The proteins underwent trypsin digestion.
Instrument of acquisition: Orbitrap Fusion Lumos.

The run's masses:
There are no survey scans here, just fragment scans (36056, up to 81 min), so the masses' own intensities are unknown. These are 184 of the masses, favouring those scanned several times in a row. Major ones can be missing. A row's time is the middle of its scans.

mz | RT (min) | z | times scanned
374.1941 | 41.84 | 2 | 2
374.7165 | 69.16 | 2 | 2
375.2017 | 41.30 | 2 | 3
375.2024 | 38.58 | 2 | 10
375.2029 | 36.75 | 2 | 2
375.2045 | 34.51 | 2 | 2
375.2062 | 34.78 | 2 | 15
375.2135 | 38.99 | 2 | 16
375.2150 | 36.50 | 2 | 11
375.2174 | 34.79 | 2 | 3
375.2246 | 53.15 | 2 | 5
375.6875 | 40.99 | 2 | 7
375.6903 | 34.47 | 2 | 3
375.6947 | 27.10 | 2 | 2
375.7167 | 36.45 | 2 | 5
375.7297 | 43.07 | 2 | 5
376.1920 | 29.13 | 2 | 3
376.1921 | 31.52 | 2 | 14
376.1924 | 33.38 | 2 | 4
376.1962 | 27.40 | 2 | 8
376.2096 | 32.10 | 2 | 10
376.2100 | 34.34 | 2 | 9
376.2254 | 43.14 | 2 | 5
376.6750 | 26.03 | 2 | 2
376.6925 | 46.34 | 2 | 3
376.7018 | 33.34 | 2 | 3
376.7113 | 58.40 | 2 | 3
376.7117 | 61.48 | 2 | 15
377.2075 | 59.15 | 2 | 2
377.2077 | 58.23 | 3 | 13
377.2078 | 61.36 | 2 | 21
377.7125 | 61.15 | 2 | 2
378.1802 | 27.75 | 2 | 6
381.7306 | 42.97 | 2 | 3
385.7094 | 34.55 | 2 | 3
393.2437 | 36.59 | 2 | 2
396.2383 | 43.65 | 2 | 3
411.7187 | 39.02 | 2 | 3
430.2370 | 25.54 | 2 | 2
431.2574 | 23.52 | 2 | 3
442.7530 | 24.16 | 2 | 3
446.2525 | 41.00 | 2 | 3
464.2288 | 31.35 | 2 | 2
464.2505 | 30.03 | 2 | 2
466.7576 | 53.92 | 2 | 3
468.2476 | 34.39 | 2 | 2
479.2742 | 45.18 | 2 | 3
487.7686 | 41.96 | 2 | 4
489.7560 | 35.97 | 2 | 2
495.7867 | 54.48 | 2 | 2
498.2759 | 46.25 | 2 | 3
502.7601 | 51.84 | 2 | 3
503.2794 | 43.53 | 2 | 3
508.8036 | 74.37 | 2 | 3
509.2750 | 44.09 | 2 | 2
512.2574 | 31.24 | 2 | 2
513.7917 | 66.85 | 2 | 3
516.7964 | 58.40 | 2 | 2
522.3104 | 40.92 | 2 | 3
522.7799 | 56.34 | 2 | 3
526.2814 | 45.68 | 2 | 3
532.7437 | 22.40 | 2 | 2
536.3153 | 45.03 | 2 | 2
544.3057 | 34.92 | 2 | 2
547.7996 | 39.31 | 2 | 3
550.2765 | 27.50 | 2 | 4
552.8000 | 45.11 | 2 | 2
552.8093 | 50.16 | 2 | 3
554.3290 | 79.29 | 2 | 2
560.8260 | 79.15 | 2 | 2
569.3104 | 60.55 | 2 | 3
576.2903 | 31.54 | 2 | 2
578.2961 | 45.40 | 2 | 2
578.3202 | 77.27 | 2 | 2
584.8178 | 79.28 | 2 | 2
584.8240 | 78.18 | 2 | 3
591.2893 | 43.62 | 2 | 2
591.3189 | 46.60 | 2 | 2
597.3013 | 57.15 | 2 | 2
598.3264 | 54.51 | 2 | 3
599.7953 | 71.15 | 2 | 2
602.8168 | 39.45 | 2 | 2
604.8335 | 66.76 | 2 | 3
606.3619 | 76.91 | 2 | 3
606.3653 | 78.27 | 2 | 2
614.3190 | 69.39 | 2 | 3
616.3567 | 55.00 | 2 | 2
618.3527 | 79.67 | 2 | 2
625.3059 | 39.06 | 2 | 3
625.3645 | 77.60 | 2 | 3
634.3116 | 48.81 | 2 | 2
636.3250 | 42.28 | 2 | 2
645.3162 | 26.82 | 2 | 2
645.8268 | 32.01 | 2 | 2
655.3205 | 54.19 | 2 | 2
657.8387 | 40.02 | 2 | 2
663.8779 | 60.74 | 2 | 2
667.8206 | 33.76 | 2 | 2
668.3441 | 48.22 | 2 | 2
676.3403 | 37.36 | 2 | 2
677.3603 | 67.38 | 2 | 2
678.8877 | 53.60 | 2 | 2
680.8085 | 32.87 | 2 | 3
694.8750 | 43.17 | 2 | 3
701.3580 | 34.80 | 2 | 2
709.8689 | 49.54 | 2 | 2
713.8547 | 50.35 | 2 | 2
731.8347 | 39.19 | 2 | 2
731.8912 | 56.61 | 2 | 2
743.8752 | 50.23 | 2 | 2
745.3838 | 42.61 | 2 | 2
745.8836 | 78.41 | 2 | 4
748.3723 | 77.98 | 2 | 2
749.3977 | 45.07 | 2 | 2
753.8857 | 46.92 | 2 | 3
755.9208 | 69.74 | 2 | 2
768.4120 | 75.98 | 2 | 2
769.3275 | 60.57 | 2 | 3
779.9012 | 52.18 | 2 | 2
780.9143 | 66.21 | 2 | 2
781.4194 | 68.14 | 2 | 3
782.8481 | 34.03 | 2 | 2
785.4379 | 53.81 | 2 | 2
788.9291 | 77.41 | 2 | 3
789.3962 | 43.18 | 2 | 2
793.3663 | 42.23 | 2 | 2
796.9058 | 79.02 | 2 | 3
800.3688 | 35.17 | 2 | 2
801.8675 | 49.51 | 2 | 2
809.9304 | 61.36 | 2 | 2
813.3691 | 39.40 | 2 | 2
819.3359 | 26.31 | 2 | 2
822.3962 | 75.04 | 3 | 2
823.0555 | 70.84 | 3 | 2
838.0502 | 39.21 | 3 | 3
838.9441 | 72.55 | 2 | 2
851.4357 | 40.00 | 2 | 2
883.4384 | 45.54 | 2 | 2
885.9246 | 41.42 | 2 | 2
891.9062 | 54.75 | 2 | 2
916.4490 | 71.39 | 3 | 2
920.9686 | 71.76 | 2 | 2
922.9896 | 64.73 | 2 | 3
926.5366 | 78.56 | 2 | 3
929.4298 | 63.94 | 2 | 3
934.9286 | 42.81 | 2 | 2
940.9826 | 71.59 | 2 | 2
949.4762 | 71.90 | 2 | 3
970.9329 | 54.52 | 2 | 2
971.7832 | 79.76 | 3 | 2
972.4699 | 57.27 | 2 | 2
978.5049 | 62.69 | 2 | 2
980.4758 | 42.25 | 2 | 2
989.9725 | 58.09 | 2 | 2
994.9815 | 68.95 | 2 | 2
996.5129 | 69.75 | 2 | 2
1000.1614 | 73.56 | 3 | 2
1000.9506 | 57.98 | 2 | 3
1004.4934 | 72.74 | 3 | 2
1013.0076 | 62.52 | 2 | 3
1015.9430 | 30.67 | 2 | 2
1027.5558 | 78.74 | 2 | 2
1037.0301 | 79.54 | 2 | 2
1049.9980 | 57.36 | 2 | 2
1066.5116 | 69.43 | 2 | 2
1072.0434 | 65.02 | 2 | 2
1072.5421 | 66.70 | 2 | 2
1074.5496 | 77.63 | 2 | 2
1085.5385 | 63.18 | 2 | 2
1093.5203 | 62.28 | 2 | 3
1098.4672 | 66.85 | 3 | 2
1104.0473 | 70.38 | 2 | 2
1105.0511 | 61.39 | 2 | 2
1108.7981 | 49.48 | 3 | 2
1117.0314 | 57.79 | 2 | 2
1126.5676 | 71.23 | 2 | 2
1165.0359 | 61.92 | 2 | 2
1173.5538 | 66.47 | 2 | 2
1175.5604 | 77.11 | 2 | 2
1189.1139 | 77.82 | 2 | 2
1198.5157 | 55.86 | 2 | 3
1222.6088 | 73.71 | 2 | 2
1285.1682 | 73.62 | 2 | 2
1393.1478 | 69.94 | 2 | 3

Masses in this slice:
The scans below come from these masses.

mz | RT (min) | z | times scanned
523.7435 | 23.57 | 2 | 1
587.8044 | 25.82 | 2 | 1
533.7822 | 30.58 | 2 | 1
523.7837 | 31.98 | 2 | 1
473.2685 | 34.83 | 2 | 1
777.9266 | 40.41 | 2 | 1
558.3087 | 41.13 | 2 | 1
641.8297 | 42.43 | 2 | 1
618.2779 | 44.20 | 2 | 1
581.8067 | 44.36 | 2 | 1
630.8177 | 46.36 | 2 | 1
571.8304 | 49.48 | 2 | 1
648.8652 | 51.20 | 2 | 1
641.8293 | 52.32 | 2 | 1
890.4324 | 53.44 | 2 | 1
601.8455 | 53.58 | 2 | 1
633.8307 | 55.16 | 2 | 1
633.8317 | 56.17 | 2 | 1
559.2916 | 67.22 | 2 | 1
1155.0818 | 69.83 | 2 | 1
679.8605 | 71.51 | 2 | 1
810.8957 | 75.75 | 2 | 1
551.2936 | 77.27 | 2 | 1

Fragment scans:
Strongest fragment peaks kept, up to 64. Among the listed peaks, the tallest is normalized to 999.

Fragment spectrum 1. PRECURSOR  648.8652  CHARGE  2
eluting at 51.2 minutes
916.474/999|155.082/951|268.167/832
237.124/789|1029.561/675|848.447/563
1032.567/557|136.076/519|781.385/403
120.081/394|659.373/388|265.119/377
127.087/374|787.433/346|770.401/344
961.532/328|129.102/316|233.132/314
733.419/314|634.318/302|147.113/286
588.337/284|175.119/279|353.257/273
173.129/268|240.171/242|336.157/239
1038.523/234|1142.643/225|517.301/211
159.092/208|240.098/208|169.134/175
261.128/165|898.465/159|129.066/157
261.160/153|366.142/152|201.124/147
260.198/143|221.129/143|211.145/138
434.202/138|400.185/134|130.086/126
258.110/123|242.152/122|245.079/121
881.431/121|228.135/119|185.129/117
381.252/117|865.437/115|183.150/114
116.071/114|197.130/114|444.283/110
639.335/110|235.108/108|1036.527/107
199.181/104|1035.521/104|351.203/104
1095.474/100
Putative peptide: GPLLEQAAEQIK
Confidence: secure
Peak labels: 916.47 is y8, 155.08 is b2, 268.17 is b3, 1029.56 is y9, 659.37 is y6, 127.09 is a2, 787.43 is y7, 770.40 is y7-NH3, 129.10 is y1-H2O, 147.11 is y1, 588.34 is y5, 353.26 is a4, 240.17 is a3, 1142.64 is y10, 517.30 is y4, 898.47 is y8-H2O, 260.20 is y2, 400.19 is int. EQAA, 130.09 is y1-NH3, 381.25 is b4

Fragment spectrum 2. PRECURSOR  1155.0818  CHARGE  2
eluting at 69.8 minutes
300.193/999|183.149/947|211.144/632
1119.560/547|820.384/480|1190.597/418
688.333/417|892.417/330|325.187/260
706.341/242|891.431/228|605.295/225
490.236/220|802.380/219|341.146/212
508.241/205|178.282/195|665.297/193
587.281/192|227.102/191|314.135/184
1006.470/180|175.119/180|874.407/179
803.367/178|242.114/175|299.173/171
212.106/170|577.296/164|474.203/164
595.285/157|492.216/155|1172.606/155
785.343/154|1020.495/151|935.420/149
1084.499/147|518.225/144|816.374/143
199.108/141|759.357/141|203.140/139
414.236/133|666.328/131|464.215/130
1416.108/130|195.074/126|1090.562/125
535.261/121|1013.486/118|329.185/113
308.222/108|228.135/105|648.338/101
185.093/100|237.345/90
Putative peptide: AINPESGFFGVAPGSSYLTNPIA
Confidence: probable
Peak labels: 300.19 is y3, 1119.56 is b11, 1190.60 is b12, 325.19 is int. INP, 605.30 is int. PGSSYL, 341.15 is int. NPE, 508.24 is b5-NH3, 665.30 is int. PESGFF, 314.14 is int. PES, 242.11 is int. PGS, 299.17 is b3, 1172.61 is y12-H2O, 1020.50 is b10, 518.23 is int. PESGF, 816.37 is b8, 203.14 is y2, 414.24 is y4, 329.19 is int. LTN, 228.14 is int. GVA

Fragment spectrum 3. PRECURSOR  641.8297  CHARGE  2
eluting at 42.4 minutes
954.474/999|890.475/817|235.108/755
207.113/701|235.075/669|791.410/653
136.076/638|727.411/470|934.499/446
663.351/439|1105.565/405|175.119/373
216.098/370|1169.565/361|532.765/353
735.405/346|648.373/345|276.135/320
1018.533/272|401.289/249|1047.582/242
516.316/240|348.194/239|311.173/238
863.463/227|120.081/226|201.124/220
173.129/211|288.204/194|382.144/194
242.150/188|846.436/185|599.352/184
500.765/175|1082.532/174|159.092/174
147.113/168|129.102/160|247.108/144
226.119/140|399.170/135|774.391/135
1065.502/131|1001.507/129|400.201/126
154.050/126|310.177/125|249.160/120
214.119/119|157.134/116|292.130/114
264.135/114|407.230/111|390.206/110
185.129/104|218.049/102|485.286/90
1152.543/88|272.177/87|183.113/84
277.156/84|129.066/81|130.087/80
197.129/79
Putative peptide: ISQYQM(+15.99)DILR
Confidence: secure
Peak labels: 954.47 is y7, 890.48 is y7-CH4SO, 791.41 is y6, 136.08 is imm. Y, 727.41 is y6-CH4SO, 663.35 is y5, 1105.57 is y9-CH4SO, 175.12 is y1, 1169.57 is y9, 532.77 is y8-H2O 2+, 1018.53 is y8-CH4SO, 401.29 is y3, 516.32 is y4, 311.17 is b3-H2O, 201.12 is b2, 173.13 is a2, 288.20 is y2, 599.35 is y5-CH4SO, 1082.53 is y8, 774.39 is y6-NH3, 1065.50 is y8-NH3, 1152.54 is y9-NH3, 183.11 is b2-H2O

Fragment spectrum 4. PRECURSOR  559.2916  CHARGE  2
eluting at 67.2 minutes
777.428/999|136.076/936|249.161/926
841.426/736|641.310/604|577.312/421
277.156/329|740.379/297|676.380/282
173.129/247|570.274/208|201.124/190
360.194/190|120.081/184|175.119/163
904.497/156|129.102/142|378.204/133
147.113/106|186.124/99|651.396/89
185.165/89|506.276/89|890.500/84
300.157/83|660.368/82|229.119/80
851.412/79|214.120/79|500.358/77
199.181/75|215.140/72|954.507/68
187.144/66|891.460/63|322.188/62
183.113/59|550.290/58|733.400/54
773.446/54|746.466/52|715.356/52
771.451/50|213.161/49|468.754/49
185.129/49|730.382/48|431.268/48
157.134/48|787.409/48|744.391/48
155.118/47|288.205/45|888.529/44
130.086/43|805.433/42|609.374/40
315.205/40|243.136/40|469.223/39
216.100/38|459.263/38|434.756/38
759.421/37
Putative peptide: YLTVATM(+15.99)FR
Confidence: secure
Peak labels: 777.43 is y7-CH4SO, 136.08 is imm. Y, 249.16 is a2, 841.43 is y7, 641.31 is y5, 577.31 is y5-CH4SO, 277.16 is b2, 740.38 is y6, 676.38 is y6-CH4SO, 173.13 is int. TV-CO, 570.27 is y4, 201.12 is int. TV, 360.19 is b3-H2O, 120.08 is imm. F, 175.12 is y1, 378.20 is b3, 506.28 is y4-CH4SO, 215.14 is int. LT, 954.51 is y8, 187.14 is int. LT-CO, 322.19 is y2, 183.11 is int. TV-H2O, 550.29 is parent-H2O 2+, 468.75 is y8-H2O 2+, 469.22 is y3, 459.26 is b4-H2O

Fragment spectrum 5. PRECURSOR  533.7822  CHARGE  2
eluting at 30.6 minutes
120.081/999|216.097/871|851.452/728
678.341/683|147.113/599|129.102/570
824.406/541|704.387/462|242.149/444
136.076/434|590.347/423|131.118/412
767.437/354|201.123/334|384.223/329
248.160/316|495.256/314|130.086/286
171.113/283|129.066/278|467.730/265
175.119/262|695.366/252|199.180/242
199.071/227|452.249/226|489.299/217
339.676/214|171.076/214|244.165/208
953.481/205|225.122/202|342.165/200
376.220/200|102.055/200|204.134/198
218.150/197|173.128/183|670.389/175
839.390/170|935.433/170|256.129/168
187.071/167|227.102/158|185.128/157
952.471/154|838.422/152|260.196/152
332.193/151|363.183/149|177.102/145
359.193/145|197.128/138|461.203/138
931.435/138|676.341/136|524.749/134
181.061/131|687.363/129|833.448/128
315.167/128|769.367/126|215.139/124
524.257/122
Putative peptide: TNFNTLQTK
Confidence: secure
Peak labels: 120.08 is imm. F, 216.10 is b2, 851.45 is y7, 147.11 is y1, 129.10 is y1-H2O, 704.39 is y6, 590.35 is y5, 248.16 is y2, 130.09 is y1-NH3, 199.07 is b2-NH3, 489.30 is y4, 376.22 is y3, 359.19 is y3-NH3, 687.36 is y6-NH3, 833.45 is y7-H2O

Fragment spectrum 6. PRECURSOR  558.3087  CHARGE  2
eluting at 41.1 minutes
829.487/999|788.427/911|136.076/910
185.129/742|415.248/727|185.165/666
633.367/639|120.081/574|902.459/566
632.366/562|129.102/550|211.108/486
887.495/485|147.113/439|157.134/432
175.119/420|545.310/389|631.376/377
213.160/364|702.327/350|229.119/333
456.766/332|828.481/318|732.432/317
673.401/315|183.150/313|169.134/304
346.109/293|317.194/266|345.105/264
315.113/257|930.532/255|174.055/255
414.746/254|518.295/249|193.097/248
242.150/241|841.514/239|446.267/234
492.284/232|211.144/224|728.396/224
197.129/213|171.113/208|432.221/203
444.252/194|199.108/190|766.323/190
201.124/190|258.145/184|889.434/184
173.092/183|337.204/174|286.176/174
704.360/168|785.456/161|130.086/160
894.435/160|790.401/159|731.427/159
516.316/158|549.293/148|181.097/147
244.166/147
Putative peptide: (+42.01)-SVVDKLDAAR
Confidence: secure
Peak labels: 788.43 is y7, 211.11 is b2-H2O, 887.50 is y8, 175.12 is y1, 545.31 is y5, 229.12 is b2, 673.40 is y6, 317.19 is y3, 432.22 is y4, 444.25 is y8 2+, 201.12 is a2, 337.20 is y6 2+

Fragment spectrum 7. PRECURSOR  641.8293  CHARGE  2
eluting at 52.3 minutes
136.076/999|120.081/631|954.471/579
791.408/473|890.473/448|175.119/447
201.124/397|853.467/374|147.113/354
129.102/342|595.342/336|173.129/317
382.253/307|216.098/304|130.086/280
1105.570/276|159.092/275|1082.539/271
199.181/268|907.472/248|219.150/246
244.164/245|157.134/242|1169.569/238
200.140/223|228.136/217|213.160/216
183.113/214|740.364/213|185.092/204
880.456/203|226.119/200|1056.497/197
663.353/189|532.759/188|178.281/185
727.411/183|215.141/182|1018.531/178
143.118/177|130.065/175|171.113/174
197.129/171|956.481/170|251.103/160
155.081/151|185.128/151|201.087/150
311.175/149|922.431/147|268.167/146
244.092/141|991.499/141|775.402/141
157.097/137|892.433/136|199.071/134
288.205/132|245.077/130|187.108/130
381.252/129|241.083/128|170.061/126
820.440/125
The same precursor as scan 3, but 10 min later. The peaks in common include that scan's b2, y1, y2, y5, y6, y7, y8 and y9.
Putative peptide: ISQYQM(+15.99)DILR
Confidence: secure
Peak labels: 136.08 is imm. Y, 954.47 is y7, 791.41 is y6, 890.47 is y7-CH4SO, 175.12 is y1, 201.12 is b2, 173.13 is a2, 1105.57 is y9-CH4SO, 1082.54 is y8, 1169.57 is y9, 183.11 is b2-H2O, 663.35 is y5, 532.76 is y8-H2O 2+, 727.41 is y6-CH4SO, 1018.53 is y8-CH4SO, 311.18 is b3-H2O, 288.21 is y2

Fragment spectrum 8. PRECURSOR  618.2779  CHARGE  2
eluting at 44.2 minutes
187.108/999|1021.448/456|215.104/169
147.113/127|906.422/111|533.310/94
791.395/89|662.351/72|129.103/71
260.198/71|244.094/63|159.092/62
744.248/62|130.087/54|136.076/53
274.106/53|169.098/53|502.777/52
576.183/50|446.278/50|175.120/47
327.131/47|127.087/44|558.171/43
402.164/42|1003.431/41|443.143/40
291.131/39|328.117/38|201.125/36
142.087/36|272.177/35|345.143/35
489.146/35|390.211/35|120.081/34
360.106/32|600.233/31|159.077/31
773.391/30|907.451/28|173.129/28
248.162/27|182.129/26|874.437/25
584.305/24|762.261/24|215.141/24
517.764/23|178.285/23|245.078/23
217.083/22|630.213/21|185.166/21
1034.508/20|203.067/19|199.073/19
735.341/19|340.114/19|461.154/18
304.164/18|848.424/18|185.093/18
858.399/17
Putative peptide: DVDDEESWIK
Confidence: secure
Peak labels: 187.11 is a2, 1021.45 is y8, 215.10 is b2, 147.11 is y1, 906.42 is y7, 533.31 is y4, 791.40 is y6, 662.35 is y5, 129.10 is y1-H2O, 260.20 is y2, 159.09 is imm. W, 130.09 is y1-NH3, 446.28 is y3, 1003.43 is y8-H2O, 489.15 is int. DDEE, 360.11 is int. DDE, 773.39 is y6-H2O, 245.08 is int. DE, 217.08 is int. ES, 199.07 is int. ES-H2O, 461.15 is int. DEES

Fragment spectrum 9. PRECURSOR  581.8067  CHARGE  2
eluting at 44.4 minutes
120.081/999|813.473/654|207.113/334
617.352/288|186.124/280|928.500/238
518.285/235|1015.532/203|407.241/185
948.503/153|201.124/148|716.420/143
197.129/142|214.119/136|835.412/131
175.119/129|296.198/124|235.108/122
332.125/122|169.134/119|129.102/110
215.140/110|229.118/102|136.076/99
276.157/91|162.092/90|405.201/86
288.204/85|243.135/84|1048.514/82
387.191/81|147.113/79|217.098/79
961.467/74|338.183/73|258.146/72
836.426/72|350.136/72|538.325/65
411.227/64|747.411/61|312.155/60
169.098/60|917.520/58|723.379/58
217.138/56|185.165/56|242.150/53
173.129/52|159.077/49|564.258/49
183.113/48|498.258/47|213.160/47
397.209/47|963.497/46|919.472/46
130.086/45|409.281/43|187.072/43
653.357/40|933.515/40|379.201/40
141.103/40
Putative peptide: FSDPVVLEEK
Confidence: secure
Peak labels: 120.08 is imm. F, 813.47 is y7, 207.11 is a2, 617.35 is y5, 928.50 is y8, 518.29 is y4, 1015.53 is y9, 407.24 is y7 2+, 716.42 is y6, 197.13 is int. PV, 296.20 is int. PVV, 235.11 is b2, 332.13 is b3-H2O, 169.13 is int. PV-CO, 129.10 is y1-H2O, 215.14 is int. LE-CO, 276.16 is y2, 405.20 is y3, 243.14 is int. LE, 387.19 is y3-H2O, 147.11 is y1, 217.10 is b2-H2O, 258.15 is y2-H2O, 350.14 is b3, 538.33 is int. PVVLE, 411.23 is int. DPVV, 312.16 is int. DPV, 185.17 is int. VL-CO, 213.16 is int. VL, 130.09 is y1-NH3, 409.28 is int. PVVL

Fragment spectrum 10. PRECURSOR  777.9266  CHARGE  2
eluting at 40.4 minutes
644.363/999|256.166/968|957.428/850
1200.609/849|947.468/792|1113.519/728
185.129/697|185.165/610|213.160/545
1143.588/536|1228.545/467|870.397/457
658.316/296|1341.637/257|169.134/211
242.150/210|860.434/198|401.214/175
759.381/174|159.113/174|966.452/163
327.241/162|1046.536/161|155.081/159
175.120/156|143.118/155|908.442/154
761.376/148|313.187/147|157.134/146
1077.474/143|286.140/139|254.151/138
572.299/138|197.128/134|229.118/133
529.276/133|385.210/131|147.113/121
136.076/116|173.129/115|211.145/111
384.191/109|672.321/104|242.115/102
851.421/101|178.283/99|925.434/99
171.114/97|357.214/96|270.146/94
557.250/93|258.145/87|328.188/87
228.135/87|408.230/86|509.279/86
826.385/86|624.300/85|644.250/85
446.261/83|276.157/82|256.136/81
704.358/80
Putative peptide: LAAVGPVSTDPTAVEK
Confidence: secure
Peak labels: 644.36 is y6, 256.17 is b3, 1200.61 is y12, 947.47 is y9, 185.13 is b2, 1143.59 is y11, 169.13 is int. PV-CO, 242.15 is int. AAV, 860.43 is y8, 759.38 is y7, 1046.54 is y10, 155.08 is int. GP, 143.12 is int. AV-CO, 157.13 is a2, 254.15 is int. VGP, 572.30 is y11 2+, 197.13 is int. PV, 229.12 is int. VE, 385.21 is int. PVST, 147.11 is y1, 171.11 is int. AV, 357.21 is y3-H2O, 270.15 is int. PTA, 258.15 is y2-H2O, 228.14 is int. AVG, 446.26 is y4, 276.16 is y2

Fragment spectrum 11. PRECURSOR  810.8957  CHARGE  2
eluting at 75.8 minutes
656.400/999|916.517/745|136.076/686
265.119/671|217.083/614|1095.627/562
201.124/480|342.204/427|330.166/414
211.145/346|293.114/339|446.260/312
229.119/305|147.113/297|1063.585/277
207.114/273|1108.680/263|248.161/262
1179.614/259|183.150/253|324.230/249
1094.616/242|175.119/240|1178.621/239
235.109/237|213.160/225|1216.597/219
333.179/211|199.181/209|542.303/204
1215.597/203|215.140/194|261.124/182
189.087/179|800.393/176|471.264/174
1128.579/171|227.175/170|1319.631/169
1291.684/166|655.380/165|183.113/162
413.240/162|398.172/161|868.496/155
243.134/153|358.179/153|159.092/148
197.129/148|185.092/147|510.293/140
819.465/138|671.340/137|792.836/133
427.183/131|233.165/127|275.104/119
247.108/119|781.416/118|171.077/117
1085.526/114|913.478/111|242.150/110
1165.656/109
Putative peptide: EYLSSQLEEFFTK
Confidence: secure
Peak labels: 136.08 is imm. Y, 265.12 is a2, 293.11 is b2, 147.11 is y1, 248.16 is y2, 1216.60 is y10 13C, 542.30 is y4, 1215.60 is y10, 800.39 is y6, 1128.58 is y9, 671.34 is y5, 275.10 is b2-H2O, 913.48 is y7

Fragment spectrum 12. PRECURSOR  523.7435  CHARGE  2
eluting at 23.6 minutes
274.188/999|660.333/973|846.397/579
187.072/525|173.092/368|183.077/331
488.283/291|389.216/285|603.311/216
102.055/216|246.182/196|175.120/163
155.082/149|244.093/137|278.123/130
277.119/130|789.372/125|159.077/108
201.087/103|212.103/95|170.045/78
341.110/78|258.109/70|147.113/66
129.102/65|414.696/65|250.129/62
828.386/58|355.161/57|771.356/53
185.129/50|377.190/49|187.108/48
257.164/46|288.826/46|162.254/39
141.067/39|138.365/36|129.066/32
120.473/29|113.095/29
Putative peptide: EAGEGDVDVR
Confidence: secure
Peak labels: 274.19 is y2, 660.33 is y6, 846.40 is y8, 187.07 is int. GE, 173.09 is a2, 183.08 is b2-H2O, 488.28 is y4, 389.22 is y3, 603.31 is y5, 102.06 is a1, 175.12 is y1, 244.09 is int. GEG, 789.37 is y7, 159.08 is int. GE-CO, 201.09 is b2, 258.11 is b3, 414.70 is y8-H2O 2+, 828.39 is y8-H2O, 257.16 is y2-NH3, 129.07 is int. AG

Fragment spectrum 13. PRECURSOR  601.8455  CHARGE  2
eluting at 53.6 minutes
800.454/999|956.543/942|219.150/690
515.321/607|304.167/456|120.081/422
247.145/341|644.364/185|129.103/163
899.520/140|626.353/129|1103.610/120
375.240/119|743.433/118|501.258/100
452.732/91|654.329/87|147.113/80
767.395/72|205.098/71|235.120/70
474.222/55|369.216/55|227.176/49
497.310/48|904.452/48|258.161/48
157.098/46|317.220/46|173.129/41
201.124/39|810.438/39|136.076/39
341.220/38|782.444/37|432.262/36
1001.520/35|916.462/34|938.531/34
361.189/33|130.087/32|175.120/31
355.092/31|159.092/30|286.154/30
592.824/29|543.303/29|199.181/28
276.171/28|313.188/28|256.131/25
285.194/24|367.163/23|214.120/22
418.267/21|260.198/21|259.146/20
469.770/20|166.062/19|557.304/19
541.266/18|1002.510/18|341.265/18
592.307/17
Putative peptide: VFGVGVEPTGLK
Confidence: secure
Peak labels: 800.45 is y8, 956.54 is y10, 219.15 is a2, 515.32 is y5, 304.17 is b3, 120.08 is imm. F, 247.15 is b2, 644.36 is y6, 129.10 is y1-H2O, 899.52 is y9, 626.35 is y6-H2O, 1103.61 is y11, 743.43 is y7, 147.11 is y1, 205.10 is int. FG, 369.22 is int. PTGL, 497.31 is y5-H2O, 157.10 is int. GV, 317.22 is y3, 782.44 is y8-H2O, 938.53 is y10-H2O, 361.19 is int. FGVG, 130.09 is y1-NH3, 286.15 is b3-H2O, 543.30 is y11-H2O 2+, 276.17 is a3, 313.19 is int. GVGV, 256.13 is int. PTG, 214.12 is int. GVG, 418.27 is y4, 260.20 is y2, 469.77 is y10-H2O 2+

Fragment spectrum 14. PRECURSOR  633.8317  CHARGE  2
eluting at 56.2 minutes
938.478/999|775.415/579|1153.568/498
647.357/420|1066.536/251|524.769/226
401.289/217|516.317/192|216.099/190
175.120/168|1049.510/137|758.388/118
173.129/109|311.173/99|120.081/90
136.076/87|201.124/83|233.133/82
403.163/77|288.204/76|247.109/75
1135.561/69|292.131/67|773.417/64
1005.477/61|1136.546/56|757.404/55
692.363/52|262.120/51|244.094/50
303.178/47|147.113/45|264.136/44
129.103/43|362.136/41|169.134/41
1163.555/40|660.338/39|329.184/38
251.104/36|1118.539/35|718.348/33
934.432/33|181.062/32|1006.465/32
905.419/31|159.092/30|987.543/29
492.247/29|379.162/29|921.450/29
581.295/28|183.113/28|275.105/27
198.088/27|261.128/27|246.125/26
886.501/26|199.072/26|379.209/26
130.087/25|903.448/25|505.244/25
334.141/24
Relative to scan 7, this peptide measures about 16.00 Da lighter. Shared peaks include that scan's b2, y1 and y2. Shifted by that mass: scan 7's y5 to 647.36, y6 to 775.42, y7 to 938.48, y8 to 1066.54, y9 to 1153.57.
Putative peptide: ISQYQMDILR
Confidence: secure
Peak labels: 938.48 is y7, 775.42 is y6, 1153.57 is y9, 647.36 is y5, 1066.54 is y8, 524.77 is y8-H2O 2+, 401.29 is y3, 516.32 is y4, 216.10 is int. SQ, 175.12 is y1, 1049.51 is y8-NH3, 758.39 is y6-NH3, 173.13 is a2, 311.17 is b3-H2O, 136.08 is imm. Y, 201.12 is b2, 288.20 is y2, 1135.56 is y9-H2O, 292.13 is int. QY, 1136.55 is y9-NH3, 757.40 is y6-H2O, 264.14 is int. QY-CO, 329.18 is b3, 492.25 is b4, 379.16 is int. SQY, 921.45 is y7-NH3, 183.11 is b2-H2O, 198.09 is int. SQ-H2O, 379.21 is y6-H2O 2+

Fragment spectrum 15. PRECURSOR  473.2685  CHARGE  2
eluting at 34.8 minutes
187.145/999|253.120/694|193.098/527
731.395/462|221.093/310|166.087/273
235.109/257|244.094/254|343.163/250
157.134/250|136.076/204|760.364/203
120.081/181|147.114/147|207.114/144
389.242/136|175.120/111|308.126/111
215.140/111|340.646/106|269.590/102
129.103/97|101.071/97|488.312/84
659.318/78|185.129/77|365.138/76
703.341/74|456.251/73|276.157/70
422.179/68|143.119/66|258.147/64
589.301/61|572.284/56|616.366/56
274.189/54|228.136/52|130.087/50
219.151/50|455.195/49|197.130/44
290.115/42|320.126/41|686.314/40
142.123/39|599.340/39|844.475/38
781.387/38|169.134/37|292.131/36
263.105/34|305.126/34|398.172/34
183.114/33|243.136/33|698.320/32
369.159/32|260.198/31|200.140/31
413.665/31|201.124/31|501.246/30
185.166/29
Putative peptide: TIDQVLEK
Confidence: secure
Peak labels: 187.15 is a2, 731.40 is y6, 343.16 is int. DQV, 147.11 is y1, 389.24 is y3, 215.14 is b2, 129.10 is y1-H2O, 101.07 is imm. Q, 488.31 is y4, 456.25 is int. IDQV, 276.16 is y2, 258.15 is y2-H2O, 616.37 is y5, 130.09 is y1-NH3, 197.13 is b2-H2O, 599.34 is y5-NH3, 844.48 is y7

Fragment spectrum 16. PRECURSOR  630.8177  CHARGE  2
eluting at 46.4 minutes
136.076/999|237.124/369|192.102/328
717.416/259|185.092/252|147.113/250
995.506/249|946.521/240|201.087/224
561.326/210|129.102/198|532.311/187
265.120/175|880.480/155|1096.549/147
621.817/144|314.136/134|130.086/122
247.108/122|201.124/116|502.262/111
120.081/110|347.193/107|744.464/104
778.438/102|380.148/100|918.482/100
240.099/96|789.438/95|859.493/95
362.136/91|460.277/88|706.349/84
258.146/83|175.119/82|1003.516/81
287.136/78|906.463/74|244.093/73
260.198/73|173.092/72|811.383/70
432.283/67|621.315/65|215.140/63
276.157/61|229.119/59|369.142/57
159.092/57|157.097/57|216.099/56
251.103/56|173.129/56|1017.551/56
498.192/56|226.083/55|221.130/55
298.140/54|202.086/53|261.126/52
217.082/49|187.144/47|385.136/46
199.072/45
Putative peptide: QDVEDLETALK
Confidence: probable
Peak labels: 147.11 is y1, 561.33 is y5, 129.10 is y1-H2O, 621.82 is parent-H2O 2+, 130.09 is y1-NH3, 918.48 is y8, 789.44 is y7, 244.09 is b2, 260.20 is y2, 432.28 is y4, 216.10 is a2, 1017.55 is y9, 226.08 is b2-H2O

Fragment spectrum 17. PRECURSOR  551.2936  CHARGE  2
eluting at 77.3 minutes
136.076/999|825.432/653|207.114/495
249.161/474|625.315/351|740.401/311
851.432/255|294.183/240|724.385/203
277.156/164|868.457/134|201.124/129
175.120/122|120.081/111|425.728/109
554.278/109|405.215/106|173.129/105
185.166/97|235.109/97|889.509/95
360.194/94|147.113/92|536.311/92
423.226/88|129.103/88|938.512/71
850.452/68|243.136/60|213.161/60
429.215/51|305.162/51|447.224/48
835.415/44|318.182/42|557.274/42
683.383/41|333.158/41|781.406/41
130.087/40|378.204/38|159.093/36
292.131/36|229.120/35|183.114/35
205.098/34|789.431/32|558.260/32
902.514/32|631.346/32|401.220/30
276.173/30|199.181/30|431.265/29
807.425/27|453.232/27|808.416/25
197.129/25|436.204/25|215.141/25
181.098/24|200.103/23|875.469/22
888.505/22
Compared with scan 4, this peptide measures about 16.00 Da lighter. Shared peaks include scan 4's b2, b3 and y1. Shifted by that mass: scan 4's y3 to 453.23, y4 to 554.28, y5 to 625.32, y6 to 724.39, y7 to 825.43.
Putative peptide: YLTVATMFR
Confidence: secure
Peak labels: 136.08 is imm. Y, 825.43 is y7, 249.16 is a2, 625.32 is y5, 724.39 is y6, 277.16 is b2, 201.12 is int. TV, 175.12 is y1, 120.08 is imm. F, 554.28 is y4, 173.13 is int. TV-CO, 360.19 is b3-H2O, 938.51 is y8, 305.16 is y2-NH3, 378.20 is b3, 183.11 is int. TV-H2O, 631.35 is b6-H2O, 807.43 is y7-H2O, 453.23 is y3, 197.13 is int. LT-H2O, 436.20 is y3-NH3, 215.14 is int. LT

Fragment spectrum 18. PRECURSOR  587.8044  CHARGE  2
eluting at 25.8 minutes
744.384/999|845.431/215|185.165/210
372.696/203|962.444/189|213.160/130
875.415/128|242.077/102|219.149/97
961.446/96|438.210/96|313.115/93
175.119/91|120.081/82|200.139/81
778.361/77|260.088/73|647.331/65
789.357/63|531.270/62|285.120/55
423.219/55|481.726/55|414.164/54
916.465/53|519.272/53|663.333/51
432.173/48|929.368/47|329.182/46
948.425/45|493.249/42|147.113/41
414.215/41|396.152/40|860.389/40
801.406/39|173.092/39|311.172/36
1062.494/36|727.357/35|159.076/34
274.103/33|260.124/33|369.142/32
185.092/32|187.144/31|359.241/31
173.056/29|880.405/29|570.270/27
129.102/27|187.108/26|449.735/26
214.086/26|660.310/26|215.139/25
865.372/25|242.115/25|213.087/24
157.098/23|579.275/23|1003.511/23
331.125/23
Putative peptide: LVSPDTNDSVK
Confidence: secure
Peak labels: 185.17 is a2, 962.44 is y9, 213.16 is b2, 875.42 is y8, 438.21 is y8 2+, 313.12 is int. DTN-H2O, 778.36 is y7, 481.73 is y9 2+, 663.33 is y6, 147.11 is y1, 727.36 is b7, 129.10 is y1-H2O, 331.13 is int. DTN

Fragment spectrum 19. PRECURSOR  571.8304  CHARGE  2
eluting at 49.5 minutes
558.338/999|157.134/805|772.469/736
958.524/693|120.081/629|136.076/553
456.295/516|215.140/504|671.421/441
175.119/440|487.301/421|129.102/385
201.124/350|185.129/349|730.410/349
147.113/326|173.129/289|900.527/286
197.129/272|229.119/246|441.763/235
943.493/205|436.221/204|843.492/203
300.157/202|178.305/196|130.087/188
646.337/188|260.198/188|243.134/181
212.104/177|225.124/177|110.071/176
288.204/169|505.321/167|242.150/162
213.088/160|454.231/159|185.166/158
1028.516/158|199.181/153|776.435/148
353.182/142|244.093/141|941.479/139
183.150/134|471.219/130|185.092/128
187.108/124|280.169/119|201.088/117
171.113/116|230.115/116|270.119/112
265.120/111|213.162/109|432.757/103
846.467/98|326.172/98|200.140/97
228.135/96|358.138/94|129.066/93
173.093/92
Putative peptide: ALDINDQLIK
Confidence: favoured
Peak labels: 157.13 is a2, 958.52 is y8, 129.10 is y1-H2O, 185.13 is b2, 730.41 is y6, 147.11 is y1, 843.49 is y7, 300.16 is b3, 130.09 is y1-NH3, 260.20 is y2, 471.22 is int. INDQ, 358.14 is int. NDQ

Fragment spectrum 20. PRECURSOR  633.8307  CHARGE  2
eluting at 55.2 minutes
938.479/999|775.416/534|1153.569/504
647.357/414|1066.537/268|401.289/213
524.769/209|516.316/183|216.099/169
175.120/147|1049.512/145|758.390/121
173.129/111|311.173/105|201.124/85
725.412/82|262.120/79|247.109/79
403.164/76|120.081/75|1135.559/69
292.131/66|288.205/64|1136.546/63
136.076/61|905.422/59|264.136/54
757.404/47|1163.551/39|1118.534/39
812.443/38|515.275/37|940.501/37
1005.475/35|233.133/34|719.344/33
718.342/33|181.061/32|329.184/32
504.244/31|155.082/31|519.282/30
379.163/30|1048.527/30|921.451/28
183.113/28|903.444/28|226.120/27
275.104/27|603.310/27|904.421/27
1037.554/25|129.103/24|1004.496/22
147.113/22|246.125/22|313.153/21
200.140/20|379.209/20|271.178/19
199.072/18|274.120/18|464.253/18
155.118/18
The same precursor as scan 14. Shared peaks include scan 14's y2, y3, y4, y5, y6, y7, y8 and y9.
Putative peptide: ISQYQMDILR
Confidence: secure
Peak labels: 938.48 is y7, 775.42 is y6, 1153.57 is y9, 647.36 is y5, 1066.54 is y8, 401.29 is y3, 524.77 is y8-H2O 2+, 516.32 is y4, 216.10 is int. SQ, 175.12 is y1, 1049.51 is y8-NH3, 758.39 is y6-NH3, 173.13 is a2, 311.17 is b3-H2O, 201.12 is b2, 1135.56 is y9-H2O, 292.13 is int. QY, 288.21 is y2, 1136.55 is y9-NH3, 136.08 is imm. Y, 264.14 is int. QY-CO, 757.40 is y6-H2O, 329.18 is b3, 379.16 is int. SQY, 1048.53 is y8-H2O, 921.45 is y7-NH3, 183.11 is b2-H2O, 379.21 is y6-H2O 2+, 271.18 is y2-NH3
Likely interfering peptide: FNVWDVGGQDK (2+), giving 147.11 is y1, 262.12 is b2, 504.24 is y5, 603.31 is y6, 718.34 is y7, 904.42 is y8

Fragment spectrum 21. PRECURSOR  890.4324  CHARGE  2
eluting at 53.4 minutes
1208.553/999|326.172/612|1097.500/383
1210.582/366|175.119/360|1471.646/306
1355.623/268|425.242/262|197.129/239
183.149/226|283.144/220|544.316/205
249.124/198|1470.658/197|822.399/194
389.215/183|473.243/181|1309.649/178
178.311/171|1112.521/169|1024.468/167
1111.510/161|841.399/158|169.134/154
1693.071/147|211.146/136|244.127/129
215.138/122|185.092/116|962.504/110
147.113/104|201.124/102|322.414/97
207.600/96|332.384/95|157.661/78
Putative peptide: VPIDFPSGGYSGVDVDR
Confidence: secure
Peak labels: 1208.55 is y12, 326.17 is int. PID, 175.12 is y1, 1355.62 is y13, 425.24 is b4, 197.13 is b2, 1470.66 is y14, 389.22 is y3, 473.24 is int. PIDF, 1112.52 is y11 13C, 1024.47 is y10, 1111.51 is y11, 169.13 is a2

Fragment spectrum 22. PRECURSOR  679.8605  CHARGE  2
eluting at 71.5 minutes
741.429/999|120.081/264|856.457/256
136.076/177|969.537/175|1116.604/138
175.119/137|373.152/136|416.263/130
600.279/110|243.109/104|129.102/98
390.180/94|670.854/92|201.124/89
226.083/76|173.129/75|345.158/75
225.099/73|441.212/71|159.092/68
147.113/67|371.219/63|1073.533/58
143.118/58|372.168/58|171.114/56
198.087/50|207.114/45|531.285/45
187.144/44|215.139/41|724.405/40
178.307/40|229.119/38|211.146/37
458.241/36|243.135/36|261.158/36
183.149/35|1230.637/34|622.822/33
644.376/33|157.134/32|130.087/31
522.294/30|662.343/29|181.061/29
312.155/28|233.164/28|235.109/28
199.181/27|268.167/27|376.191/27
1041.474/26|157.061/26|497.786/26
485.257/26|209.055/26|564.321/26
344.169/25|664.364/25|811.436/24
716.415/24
Putative peptide: QNFLDPLDQLR
Confidence: secure
Peak labels: 741.43 is y6, 120.08 is imm. F, 856.46 is y7, 969.54 is y8, 1116.60 is y9, 175.12 is y1, 373.15 is b3-NH3, 416.26 is y3, 600.28 is b5-H2O, 243.11 is b2, 390.18 is b3, 670.85 is parent-H2O 2+, 201.12 is int. LD-CO, 226.08 is b2-NH3, 225.10 is b2-H2O, 371.22 is y6 2+, 372.17 is b3-H2O, 531.29 is y4, 724.41 is y6-NH3, 229.12 is int. LD, 211.15 is int. PL, 183.15 is int. PL-CO, 1230.64 is y10, 644.38 is y5, 485.26 is b4-H2O

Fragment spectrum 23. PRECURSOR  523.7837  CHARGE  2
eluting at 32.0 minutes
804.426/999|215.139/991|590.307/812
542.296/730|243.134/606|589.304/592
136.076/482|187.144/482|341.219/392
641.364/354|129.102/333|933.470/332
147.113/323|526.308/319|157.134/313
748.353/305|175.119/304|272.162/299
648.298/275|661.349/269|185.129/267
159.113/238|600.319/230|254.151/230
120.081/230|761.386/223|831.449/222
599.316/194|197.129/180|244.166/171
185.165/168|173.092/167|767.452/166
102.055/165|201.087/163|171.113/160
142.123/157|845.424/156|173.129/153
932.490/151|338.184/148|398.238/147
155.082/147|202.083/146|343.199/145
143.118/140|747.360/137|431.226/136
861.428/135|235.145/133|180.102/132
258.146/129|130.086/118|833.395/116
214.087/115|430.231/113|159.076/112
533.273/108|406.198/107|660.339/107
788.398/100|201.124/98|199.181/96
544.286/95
Putative peptide: LEYVGSGPPK
Confidence: secure
Peak labels: 804.43 is y8, 215.14 is a2, 542.30 is y6, 243.13 is b2, 136.08 is imm. Y, 341.22 is y3, 641.36 is y7, 129.10 is y1-H2O, 933.47 is y9, 147.11 is y1, 244.17 is y2, 102.06 is imm. E, 398.24 is y4, 202.08 is int. GSG, 130.09 is y1-NH3, 406.20 is b3

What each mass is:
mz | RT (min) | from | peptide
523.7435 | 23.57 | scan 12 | EAGEGDVDVR
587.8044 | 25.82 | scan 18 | LVSPDTNDSVK
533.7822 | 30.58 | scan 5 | TNFNTLQTK
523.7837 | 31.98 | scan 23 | LEYVGSGPPK
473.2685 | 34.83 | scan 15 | TIDQVLEK
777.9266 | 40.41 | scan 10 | LAAVGPVSTDPTAVEK
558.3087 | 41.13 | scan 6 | (+42.01)-SVVDKLDAAR
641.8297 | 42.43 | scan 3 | ISQYQM(+15.99)DILR
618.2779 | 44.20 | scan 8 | DVDDEESWIK
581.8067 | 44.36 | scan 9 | FSDPVVLEEK
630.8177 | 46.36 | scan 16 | QDVEDLETALK
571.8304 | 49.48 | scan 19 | ALDINDQLIK (uncertain)
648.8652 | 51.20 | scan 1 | GPLLEQAAEQIK
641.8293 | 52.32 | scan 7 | ISQYQM(+15.99)DILR
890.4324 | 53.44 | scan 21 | VPIDFPSGGYSGVDVDR
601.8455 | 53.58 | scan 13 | VFGVGVEPTGLK
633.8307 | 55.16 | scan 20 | ISQYQMDILR
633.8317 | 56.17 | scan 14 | ISQYQMDILR
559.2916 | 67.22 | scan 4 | YLTVATM(+15.99)FR
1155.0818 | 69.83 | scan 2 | AINPESGFFGVAPGSSYLTNPIA
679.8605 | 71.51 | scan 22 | QNFLDPLDQLR
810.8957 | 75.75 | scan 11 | EYLSSQLEEFFTK
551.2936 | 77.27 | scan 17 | YLTVATMFR